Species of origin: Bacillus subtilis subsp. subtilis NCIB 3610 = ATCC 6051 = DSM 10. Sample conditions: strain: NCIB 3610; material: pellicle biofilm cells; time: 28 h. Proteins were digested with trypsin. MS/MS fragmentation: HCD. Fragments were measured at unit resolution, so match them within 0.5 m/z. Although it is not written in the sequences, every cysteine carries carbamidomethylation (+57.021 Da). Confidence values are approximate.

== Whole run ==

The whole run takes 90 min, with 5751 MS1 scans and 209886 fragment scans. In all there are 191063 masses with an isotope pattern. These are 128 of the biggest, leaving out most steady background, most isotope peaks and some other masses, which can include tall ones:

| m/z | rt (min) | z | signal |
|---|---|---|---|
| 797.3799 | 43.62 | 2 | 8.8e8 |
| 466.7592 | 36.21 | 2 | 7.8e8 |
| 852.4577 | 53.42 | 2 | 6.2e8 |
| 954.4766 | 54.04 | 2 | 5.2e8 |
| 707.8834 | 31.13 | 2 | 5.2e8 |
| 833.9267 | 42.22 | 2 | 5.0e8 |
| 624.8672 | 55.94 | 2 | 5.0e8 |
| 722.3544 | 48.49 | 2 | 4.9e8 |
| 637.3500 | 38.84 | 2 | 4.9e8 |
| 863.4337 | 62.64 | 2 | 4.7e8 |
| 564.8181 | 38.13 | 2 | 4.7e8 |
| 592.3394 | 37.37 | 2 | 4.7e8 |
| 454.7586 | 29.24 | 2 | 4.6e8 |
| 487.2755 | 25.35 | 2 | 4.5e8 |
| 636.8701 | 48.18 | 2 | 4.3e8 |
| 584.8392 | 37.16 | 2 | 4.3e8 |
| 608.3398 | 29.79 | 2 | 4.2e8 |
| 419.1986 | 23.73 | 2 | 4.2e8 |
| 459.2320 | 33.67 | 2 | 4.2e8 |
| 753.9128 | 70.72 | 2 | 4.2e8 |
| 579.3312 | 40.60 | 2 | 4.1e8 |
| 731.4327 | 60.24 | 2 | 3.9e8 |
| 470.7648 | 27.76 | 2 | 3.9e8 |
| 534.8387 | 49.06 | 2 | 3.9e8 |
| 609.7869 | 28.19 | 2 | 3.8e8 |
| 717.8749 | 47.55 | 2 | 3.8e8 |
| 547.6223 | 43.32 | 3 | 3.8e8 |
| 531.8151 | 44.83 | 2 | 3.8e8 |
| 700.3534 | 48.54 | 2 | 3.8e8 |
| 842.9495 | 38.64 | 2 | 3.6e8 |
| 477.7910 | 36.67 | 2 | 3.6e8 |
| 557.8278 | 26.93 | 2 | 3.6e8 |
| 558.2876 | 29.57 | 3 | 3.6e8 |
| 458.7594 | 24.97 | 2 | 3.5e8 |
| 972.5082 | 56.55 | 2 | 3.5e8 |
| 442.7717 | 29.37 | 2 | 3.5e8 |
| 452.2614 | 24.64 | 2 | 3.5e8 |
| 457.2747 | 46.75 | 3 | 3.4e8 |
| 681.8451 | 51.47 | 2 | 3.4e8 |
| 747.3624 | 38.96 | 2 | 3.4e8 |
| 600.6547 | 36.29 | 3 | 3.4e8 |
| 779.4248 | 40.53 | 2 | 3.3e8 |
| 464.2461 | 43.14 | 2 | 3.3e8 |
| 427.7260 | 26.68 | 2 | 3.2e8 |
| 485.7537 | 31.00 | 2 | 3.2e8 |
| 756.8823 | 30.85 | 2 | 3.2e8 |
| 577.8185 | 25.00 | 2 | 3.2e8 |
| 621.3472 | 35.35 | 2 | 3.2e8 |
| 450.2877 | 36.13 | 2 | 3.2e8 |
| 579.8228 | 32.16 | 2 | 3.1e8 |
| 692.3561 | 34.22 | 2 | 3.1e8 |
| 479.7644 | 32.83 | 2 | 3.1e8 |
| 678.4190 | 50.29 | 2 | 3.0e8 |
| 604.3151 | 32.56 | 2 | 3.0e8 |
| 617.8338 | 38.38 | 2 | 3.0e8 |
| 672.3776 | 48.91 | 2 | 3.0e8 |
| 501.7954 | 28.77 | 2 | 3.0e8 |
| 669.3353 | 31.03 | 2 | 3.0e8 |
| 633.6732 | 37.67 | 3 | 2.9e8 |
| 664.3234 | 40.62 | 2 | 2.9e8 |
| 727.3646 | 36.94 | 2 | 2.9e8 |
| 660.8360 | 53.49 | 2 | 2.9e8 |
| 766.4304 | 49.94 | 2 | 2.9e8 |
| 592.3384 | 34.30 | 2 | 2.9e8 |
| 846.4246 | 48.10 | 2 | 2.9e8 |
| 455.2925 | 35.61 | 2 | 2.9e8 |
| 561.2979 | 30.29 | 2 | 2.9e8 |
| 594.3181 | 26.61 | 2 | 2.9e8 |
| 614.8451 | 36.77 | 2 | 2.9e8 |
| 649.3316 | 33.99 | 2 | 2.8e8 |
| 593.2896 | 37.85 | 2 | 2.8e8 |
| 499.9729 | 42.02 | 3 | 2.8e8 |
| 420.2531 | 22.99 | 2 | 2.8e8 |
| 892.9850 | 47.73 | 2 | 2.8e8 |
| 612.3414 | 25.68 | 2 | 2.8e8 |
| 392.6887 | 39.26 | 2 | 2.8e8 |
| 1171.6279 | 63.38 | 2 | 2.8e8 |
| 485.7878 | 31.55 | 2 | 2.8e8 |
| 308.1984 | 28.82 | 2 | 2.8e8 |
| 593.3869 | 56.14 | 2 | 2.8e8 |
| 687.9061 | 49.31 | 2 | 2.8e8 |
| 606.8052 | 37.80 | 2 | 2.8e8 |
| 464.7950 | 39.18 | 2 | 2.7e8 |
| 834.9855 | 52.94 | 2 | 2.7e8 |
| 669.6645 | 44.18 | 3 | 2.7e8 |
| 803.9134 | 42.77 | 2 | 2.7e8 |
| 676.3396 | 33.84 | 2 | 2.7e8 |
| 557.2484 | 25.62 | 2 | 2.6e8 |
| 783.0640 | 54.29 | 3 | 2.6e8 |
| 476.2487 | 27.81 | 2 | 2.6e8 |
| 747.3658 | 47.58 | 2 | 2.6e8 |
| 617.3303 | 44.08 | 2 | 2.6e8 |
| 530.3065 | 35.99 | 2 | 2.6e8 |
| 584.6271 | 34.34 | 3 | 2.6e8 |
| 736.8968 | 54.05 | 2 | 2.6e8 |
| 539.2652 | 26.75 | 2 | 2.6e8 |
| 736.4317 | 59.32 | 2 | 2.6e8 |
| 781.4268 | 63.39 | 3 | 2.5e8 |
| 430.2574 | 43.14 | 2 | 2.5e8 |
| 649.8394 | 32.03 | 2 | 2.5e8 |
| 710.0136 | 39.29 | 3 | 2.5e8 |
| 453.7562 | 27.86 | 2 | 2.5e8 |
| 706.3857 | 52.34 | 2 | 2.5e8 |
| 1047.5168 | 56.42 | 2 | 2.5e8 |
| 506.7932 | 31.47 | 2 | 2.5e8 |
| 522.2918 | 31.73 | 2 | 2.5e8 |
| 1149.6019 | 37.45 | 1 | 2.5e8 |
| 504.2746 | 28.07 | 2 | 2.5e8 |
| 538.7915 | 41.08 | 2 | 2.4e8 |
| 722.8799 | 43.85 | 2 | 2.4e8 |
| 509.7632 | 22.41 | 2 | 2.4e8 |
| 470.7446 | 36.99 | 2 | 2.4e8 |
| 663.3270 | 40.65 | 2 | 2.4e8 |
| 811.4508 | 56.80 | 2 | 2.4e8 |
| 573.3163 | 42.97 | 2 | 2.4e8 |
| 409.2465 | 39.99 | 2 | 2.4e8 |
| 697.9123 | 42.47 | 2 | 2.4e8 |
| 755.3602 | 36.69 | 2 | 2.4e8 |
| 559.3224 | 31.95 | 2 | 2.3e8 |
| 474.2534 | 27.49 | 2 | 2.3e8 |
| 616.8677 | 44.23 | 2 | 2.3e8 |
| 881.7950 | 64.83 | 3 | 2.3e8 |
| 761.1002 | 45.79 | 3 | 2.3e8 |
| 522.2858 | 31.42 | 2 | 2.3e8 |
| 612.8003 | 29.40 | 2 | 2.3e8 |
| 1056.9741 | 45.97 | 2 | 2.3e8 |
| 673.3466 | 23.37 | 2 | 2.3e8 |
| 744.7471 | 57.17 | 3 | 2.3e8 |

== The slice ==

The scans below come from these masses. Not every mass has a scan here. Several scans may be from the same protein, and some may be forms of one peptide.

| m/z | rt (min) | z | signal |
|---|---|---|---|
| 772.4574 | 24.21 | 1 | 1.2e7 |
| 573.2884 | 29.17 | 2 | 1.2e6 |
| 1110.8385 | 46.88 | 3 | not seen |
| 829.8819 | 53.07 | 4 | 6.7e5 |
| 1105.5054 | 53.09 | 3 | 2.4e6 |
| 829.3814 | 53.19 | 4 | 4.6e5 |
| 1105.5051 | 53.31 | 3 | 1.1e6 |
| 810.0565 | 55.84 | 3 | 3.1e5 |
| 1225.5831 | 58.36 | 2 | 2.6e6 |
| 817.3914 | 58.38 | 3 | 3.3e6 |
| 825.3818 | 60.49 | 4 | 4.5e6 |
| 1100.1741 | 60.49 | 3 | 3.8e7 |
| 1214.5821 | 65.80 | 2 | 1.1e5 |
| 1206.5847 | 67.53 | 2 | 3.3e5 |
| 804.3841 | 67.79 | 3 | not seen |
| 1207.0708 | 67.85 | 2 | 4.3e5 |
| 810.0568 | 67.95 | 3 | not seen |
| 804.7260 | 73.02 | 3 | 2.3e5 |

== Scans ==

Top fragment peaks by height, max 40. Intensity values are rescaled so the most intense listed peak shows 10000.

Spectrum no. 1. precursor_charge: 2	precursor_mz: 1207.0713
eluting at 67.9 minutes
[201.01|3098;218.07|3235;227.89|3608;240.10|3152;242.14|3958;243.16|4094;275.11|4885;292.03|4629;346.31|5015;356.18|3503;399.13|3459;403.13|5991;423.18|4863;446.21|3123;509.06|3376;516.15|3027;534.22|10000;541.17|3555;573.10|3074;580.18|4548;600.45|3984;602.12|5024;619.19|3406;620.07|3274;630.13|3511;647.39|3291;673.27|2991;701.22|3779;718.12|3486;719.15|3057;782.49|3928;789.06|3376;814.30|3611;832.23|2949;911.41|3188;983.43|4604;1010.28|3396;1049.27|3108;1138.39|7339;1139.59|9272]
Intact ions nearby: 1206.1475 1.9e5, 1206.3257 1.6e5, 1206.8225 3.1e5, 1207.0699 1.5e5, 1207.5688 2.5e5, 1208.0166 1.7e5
Fragment annotation: nothing assigned
Matches: not identified

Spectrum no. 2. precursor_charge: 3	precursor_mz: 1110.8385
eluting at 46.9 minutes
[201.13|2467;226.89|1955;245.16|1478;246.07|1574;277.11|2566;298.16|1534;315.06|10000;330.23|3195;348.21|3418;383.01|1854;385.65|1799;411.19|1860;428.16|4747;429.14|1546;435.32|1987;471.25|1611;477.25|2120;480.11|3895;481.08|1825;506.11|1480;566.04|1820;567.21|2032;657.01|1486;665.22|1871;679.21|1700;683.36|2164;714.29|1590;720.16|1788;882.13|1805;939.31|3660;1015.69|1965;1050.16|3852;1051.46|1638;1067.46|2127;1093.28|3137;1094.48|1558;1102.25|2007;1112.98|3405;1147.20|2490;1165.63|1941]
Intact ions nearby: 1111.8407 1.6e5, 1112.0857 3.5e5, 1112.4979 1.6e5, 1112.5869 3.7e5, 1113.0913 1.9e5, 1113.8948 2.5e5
Fragment annotation: 714.29 [y7], 939.31 [y10], 1067.46 [y11], 201.13 [b2], 348.21 [b3], 477.25 [b4], 428.16 [b7++], 330.23 [b3-H2O]
Matches: {"EAFEACM(+15.99)PIFSLM(+15.99)GENIQYQGPAGSGQHTK": "high, 90%"}

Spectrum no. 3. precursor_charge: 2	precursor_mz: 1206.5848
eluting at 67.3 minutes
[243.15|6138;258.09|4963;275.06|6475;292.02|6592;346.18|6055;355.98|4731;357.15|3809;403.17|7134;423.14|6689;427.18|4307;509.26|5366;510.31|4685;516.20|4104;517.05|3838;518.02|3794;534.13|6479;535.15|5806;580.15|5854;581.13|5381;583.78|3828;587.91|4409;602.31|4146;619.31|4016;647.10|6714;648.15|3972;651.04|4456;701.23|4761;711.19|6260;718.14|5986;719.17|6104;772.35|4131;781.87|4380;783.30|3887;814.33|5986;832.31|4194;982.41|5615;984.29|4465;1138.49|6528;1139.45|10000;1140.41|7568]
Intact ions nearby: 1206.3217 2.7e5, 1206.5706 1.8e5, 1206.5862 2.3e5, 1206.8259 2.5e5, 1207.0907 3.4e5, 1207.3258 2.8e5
Fragment annotation: 275.06 [y2], 346.18 [y3], 509.26 [y4], 580.15 [y5], 711.19 [y6], 982.41 [y9], 1138.49 [y11], 292.02 [b2], 534.13 [b4], 647.10 [b5], 718.14 [b6], 516.20 [b4-H2O], 701.23 [b6-NH3], 814.33 [b7-NH3]
Matches: {"MCNQIAIAAGMIGVAEAMAYAQK": "very high, 99%"}

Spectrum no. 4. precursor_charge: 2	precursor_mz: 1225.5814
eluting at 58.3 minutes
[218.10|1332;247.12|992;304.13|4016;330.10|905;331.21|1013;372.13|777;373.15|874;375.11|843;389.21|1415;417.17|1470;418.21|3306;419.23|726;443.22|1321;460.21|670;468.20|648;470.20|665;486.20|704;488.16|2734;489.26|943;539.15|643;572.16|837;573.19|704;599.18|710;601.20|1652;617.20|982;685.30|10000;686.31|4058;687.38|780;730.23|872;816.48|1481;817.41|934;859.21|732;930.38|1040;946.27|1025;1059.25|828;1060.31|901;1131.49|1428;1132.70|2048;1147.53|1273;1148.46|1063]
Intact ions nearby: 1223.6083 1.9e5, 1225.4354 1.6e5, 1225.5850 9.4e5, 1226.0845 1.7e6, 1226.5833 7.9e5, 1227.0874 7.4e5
Fragment annotation: 218.10 [y2], 331.21 [y3], 418.21 [y4], 685.30 [y7], 816.48 [y8], 1131.49 [y11], 247.12 [b2], 304.13 [b3], 417.17 [b4], 488.16 [b5], 601.20 [b6], 730.23 [b7], 859.21 [b8], 930.38 [b9], 470.20 [b5-H2O], 389.21 [a4], 460.21 [a5], 419.23 [y4 M+1], 489.26 [b5 M+1], 686.31 [y7 M+1], 817.41 [y8 M+1]
Matches: {"DMGIALEEAELM(+15.99)GEEMPGLSLAK": "high, 95%"}

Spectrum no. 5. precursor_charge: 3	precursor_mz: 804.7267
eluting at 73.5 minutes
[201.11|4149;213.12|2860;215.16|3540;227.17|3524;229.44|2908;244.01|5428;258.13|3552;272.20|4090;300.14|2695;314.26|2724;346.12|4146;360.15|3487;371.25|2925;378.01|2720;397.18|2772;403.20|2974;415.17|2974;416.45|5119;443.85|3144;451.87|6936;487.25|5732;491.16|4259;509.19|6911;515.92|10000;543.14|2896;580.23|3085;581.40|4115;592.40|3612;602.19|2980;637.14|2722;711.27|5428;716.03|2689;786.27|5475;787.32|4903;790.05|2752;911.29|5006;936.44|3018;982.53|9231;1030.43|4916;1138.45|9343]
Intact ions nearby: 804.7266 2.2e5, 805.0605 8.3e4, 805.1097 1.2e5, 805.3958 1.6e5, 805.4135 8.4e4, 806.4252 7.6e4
Same neutral mass as scan 3, at another charge, but 6 min later. The peaks in common include scan 3's y3, y4, y5, y6, y9 and y11.
Fragment annotation: 346.12 [y3], 509.19 [y4], 580.23 [y5], 711.27 [y6], 911.29 [y8], 982.53 [y9], 1138.45 [y11], 1030.43 [b10], 581.40 [b11++], 716.03 [b14++], 491.16 [y4-H2O], 378.01 [a3]
Matches: {"MCNQIAIAAGMIGVAEAMAYAQK": "high, 90%"}

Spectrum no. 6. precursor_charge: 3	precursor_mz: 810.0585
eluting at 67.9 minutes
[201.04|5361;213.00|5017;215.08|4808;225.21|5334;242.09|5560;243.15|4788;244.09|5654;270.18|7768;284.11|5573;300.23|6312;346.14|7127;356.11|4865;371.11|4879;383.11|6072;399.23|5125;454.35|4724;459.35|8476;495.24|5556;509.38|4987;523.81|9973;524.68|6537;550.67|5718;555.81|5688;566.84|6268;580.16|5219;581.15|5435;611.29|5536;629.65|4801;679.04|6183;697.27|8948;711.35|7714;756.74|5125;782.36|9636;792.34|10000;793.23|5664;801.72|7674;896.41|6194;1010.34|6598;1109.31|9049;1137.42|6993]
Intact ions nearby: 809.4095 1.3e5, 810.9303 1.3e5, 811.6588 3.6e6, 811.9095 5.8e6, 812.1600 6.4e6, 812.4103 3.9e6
Fragment annotation: 346.14 [y3], 509.38 [y4], 580.16 [y5], 711.35 [y6], 782.36 [y7]
Matches: {"M(+15.99)CNQIAIAAGMIGVAEAMAYAQK": "low, 45%", "MCNQIAIAAGM(+15.99)IGVAEAMAYAQK": "very low, 10%"}

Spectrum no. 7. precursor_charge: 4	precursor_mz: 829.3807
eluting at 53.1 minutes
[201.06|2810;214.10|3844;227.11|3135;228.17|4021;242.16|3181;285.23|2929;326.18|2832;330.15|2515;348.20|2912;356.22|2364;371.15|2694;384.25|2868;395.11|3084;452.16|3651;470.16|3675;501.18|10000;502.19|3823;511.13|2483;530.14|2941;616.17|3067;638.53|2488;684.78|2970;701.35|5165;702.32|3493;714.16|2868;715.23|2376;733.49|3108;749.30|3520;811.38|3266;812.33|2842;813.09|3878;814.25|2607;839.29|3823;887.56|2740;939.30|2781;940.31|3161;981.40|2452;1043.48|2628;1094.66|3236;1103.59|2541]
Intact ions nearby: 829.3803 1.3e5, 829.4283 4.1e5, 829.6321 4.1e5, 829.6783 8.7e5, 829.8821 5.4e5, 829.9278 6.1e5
Relative to scan 2, this peptide measures about 16.00 Da lighter. Shared peaks include scan 2's b2, b3, y7 and y10.
Fragment annotation: 714.16 [y7], 939.30 [y10], 201.06 [b2], 348.20 [b3], 839.29 [b7], 330.15 [b3-H2O], 530.14 [b5-H2O]
Matches: {"EAFEACMPIFSLM(+15.99)GENIQYQGPAGSGQHTK": "moderate, 65%", "EAFEACM(+15.99)PIFSLMGENIQYQGPAGSGQHTK": "very low, 25%"}

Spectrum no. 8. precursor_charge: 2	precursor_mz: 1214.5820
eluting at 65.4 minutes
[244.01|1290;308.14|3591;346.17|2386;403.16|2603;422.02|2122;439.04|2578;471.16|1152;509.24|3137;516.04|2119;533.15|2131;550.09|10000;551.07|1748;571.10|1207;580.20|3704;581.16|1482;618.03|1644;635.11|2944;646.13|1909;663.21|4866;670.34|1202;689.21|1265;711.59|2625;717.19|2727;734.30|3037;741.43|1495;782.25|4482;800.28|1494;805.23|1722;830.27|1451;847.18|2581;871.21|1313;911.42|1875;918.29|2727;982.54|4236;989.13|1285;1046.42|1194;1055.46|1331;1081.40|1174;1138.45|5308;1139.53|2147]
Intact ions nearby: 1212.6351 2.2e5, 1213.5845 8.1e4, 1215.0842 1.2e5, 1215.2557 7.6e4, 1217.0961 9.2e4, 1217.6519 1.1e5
Against scan 5, this peptide measures about 15.99 Da heavier. Shared peaks include that scan's y3, y4, y5, y8, y9 and y11. Moved by the same mass: scan 5's b10 to 1046.42.
Fragment annotation: 346.17 [y3], 509.24 [y4], 580.20 [y5], 782.25 [y7], 911.42 [y8], 982.54 [y9], 1081.40 [y10], 1138.45 [y11], 308.14 [b2], 422.02 [b3], 550.09 [b4], 663.21 [b5], 734.30 [b6], 847.18 [b7], 918.29 [b8], 1046.42 [b10], 533.15 [b4-NH3], 646.13 [b5-NH3], 717.19 [b6-NH3], 830.27 [b7-NH3], 635.11 [a5], 551.07 [b4 M+1], 581.16 [y5 M+1], 1139.53 [y11 M+1]
Matches: {"M(+15.99)CNQIAIAAGMIGVAEAMAYAQK": "very high, 99%"}

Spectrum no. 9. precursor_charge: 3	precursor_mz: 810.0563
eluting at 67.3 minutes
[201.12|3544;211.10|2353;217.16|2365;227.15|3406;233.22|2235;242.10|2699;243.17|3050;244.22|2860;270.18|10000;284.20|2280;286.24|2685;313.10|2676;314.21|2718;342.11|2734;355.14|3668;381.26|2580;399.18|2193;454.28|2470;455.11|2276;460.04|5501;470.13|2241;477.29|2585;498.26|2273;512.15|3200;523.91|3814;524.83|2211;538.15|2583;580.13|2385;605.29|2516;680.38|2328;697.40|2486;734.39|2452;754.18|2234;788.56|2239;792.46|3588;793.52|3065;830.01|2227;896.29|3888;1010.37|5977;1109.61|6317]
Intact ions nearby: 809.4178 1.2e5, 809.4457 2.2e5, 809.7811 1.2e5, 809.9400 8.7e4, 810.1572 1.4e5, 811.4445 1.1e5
Fragment annotation: 734.39 [b6], 523.91 [b10++], 580.13 [y5 or b11-H2O++]
Matches: {"M(+15.99)CNQIAIAAGMIGVAEAMAYAQK": "low, 50%", "MCNQIAIAAGMIGVAEAM(+15.99)AYAQK": "very low, 5%"}

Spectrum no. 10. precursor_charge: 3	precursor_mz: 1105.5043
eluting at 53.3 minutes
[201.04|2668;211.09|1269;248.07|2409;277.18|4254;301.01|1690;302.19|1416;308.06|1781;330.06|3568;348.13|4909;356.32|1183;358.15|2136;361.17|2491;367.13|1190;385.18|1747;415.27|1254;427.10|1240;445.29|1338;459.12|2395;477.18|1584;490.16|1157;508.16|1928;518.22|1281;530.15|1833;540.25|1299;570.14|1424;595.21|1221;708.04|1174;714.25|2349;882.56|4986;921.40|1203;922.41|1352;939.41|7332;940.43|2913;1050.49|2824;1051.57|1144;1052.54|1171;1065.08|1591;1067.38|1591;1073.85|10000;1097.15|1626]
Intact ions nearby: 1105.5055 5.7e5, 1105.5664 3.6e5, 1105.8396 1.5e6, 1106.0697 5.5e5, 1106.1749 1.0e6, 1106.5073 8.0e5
Compared with scan 2, this peptide measures about 16.00 Da lighter. Recurring here: scan 2's b2, b3, b4, y7, y10 and y11.
Fragment annotation: 248.07 [y2], 385.18 [y3], 570.14 [y5], 714.25 [y7], 882.56 [y9], 939.41 [y10], 1067.38 [y11], 201.04 [b2], 348.13 [b3], 477.18 [b4], 367.13 [y3-H2O], 921.40 [y10-H2O], 1050.49 [y11-NH3], 330.06 [b3-H2O], 459.12 [b4-H2O], 530.15 [b5-H2O], 922.41 [b16++ or y10-NH3], 940.43 [y10 M+1], 1051.57 [y11-NH3 M+1]
Matches: {"EAFEACM(+15.99)PIFSLMGENIQYQGPAGSGQHTK": "low, 55%", "EAFEACMPIFSLM(+15.99)GENIQYQGPAGSGQHTK": "very low, 35%"}

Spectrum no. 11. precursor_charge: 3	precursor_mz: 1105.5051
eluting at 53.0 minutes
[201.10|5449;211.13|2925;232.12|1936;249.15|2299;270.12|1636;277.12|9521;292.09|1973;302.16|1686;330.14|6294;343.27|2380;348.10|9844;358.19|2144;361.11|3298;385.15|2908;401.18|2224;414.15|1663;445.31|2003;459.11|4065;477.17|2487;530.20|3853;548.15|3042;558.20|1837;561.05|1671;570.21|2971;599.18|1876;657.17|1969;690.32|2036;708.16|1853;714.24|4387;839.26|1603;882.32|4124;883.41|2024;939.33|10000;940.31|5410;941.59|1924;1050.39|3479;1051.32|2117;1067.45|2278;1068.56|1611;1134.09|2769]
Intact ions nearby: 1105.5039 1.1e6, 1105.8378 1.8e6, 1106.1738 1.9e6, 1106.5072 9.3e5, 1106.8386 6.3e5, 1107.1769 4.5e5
Compared with scan 2, this peptide measures about 16.00 Da lighter. Shared peaks include scan 2's b2, b3, b4, y7, y10 and y11.
Fragment annotation: 385.15 [y3], 570.21 [y5], 657.17 [y6], 714.24 [y7], 882.32 [y9], 939.33 [y10], 1067.45 [y11], 201.10 [b2], 348.10 [b3], 477.17 [b4], 548.15 [b5], 708.16 [b6], 839.26 [b7], 1050.39 [y11-NH3], 330.14 [b3-H2O], 459.11 [b4-H2O], 530.20 [b5-H2O], 883.41 [y9 M+1], 940.31 [y10 M+1], 1051.32 [y11-NH3 M+1], 1068.56 [y11 M+1]
Matches: {"EAFEACMPIFSLM(+15.99)GENIQYQGPAGSGQHTK": "moderate, 80%", "EAFEACM(+15.99)PIFSLMGENIQYQGPAGSGQHTK": "very low, 5%"}

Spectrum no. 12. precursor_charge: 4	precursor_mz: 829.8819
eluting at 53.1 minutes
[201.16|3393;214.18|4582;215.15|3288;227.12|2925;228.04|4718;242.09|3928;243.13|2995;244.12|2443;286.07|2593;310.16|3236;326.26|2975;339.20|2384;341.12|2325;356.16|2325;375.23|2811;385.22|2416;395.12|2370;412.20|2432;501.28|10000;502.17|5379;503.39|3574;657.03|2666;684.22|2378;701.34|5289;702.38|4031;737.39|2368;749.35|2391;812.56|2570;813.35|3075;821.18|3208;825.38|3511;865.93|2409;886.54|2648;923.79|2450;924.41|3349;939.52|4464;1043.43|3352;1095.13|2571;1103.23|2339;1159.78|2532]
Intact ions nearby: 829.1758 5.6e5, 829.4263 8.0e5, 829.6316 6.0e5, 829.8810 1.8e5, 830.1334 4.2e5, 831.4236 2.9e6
Fragment annotation: 385.22 [y3], 286.07 [y5++], 939.52 [y10], 886.54 [y17++], 201.16 [b2], 1043.43 [b18++]
Matches: {"EAFEACMPIFSLM(+15.99)GENIQYQGPAGSGQHTK via the M+2 peak": "low, 40%", "EAFEACM(+15.99)PIFSLMGENIQYQGPAGSGQHTK via the M+2 peak": "very low, 20%"}

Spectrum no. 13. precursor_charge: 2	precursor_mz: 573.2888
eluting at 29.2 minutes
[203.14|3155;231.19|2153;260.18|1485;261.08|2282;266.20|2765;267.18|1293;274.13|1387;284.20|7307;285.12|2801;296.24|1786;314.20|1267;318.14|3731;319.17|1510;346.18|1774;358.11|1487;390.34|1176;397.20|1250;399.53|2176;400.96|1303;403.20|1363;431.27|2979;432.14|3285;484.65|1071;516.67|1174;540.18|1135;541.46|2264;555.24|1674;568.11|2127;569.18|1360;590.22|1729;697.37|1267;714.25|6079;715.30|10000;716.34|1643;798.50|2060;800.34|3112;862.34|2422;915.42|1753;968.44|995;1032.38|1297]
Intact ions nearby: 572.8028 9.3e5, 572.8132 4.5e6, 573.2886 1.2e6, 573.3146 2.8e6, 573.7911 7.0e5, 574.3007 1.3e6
Fragment annotation: 261.08 [y2], 590.22 [y5], 800.34 [y7], 400.96 [y7++], 915.42 [y8], 231.19 [b2], 346.18 [b3], 203.14 [a2], 318.14 [a3]
Matches: {"TEDPISLENK": "very high, 99%"}

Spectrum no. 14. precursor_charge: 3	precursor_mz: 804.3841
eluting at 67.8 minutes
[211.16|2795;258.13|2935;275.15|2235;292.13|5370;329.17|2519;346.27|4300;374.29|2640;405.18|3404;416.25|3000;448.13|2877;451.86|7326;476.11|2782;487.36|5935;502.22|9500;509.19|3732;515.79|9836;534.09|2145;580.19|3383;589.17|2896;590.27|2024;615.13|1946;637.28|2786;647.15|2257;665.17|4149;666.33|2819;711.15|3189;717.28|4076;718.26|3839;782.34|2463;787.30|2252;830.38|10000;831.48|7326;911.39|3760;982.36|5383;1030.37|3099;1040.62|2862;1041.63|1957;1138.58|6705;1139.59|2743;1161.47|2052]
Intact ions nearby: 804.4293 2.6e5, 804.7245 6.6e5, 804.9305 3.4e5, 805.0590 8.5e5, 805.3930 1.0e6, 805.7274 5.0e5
Fragment annotation: nothing assigned
Matches: not identified

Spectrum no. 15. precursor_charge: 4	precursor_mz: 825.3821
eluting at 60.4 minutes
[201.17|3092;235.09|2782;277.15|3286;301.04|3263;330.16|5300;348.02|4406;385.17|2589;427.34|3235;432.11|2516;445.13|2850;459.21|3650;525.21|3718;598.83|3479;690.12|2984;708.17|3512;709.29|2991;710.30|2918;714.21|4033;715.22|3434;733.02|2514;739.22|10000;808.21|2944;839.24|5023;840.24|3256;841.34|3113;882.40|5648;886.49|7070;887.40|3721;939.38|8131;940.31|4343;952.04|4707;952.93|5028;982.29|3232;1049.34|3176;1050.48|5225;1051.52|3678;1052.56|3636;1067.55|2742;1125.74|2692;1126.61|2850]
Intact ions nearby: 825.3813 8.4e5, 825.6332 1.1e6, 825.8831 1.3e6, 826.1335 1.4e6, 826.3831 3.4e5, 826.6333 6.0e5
Against scan 2, this peptide measures about 31.99 Da lighter. The peaks in common include scan 2's b3, y7, y10 and y11.
Fragment annotation: 385.17 [y3], 714.21 [y7], 882.40 [y9], 939.38 [y10], 1067.55 [y11], 886.49 [y17++], 952.04 [y18++], 1125.74 [y21++], 348.02 [b3], 708.17 [b6], 839.24 [b7], 1049.34 [b9], 690.12 [b6-H2O], 840.24 [b7 M+1], 940.31 [y10 M+1]
Matches: {"EAFEACMPIFSLMGENIQYQGPAGSGQHTK": "high, 90%"}

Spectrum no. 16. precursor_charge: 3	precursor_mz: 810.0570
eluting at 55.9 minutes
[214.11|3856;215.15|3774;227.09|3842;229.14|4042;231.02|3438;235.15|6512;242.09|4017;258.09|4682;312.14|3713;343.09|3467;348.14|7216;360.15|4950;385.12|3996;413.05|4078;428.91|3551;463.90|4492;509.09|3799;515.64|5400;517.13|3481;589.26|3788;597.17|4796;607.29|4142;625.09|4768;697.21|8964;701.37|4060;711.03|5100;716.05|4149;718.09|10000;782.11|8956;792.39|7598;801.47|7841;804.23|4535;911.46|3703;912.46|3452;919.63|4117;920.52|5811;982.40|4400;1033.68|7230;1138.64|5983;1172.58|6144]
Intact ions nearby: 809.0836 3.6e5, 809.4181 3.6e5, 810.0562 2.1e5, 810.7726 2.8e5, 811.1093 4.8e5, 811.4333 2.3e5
The same neutral mass as scan 8, in a different charge state, but 10 min earlier. A modification may sit on another residue here, which would move the fragments between the two sites. The peaks in common include that scan's y4, y7, y8 and y9.
Fragment annotation: 509.09 [y4], 711.03 [y6], 782.11 [y7], 911.46 [y8], 982.40 [y9], 718.09 [b6], 589.26 [b11++], 804.23 [prec-H2O+++]
Matches: {"MCNQIAIAAGM(+15.99)IGVAEAMAYAQK": "high, 90%"}

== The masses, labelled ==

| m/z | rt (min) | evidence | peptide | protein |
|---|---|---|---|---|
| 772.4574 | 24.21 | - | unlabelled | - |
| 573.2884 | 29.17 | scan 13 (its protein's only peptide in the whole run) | TEDPISLENK | glcP (rests on one peptide) |
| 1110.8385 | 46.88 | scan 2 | EAFEACM(+15.99)PIFSLM(+15.99)GENIQYQGPAGSGQHTK | ykwC |
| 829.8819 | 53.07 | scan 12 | EAFEACMPIFSLM(+15.99)GENIQYQGPAGSGQHTK via the M+2 peak (only a guess) | ykwC, if the peptide is right |
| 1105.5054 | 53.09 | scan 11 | EAFEACMPIFSLM(+15.99)GENIQYQGPAGSGQHTK (site uncertain) | ykwC |
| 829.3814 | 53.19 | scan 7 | EAFEACMPIFSLM(+15.99)GENIQYQGPAGSGQHTK (site uncertain) | ykwC |
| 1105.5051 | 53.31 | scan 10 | EAFEACM(+15.99)PIFSLMGENIQYQGPAGSGQHTK (site uncertain) | ykwC |
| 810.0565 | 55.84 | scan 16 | MCNQIAIAAGM(+15.99)IGVAEAMAYAQK | ykwC |
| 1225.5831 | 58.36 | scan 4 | DMGIALEEAELM(+15.99)GEEMPGLSLAK | ykwC |
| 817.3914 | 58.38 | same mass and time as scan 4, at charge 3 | DMGIALEEAELM(+15.99)GEEMPGLSLAK | ykwC |
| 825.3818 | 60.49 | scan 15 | EAFEACMPIFSLMGENIQYQGPAGSGQHTK | ykwC |
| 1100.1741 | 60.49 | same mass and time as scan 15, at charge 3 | EAFEACMPIFSLMGENIQYQGPAGSGQHTK | ykwC |
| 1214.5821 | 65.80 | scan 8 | M(+15.99)CNQIAIAAGMIGVAEAMAYAQK | ykwC |
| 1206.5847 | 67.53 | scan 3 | MCNQIAIAAGMIGVAEAMAYAQK | ykwC |
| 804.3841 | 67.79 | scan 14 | unlabelled | - |
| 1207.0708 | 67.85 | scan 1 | unlabelled | - |
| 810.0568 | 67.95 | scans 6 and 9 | M(+15.99)CNQIAIAAGMIGVAEAMAYAQK (only a guess) | ykwC, if the peptide is right |
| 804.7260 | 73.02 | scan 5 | MCNQIAIAAGMIGVAEAMAYAQK | ykwC |

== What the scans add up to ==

- Scans 2, 3, 4, 5, 7, 8, 10, 11, 15 and 16: 3 peptides of Uncharacterized oxidoreductase YkwC (ykwC, O34948). These scans cover residues 143-195 and 241-263 of its 288 residues. Scans 6, 9 and 12 may belong here too.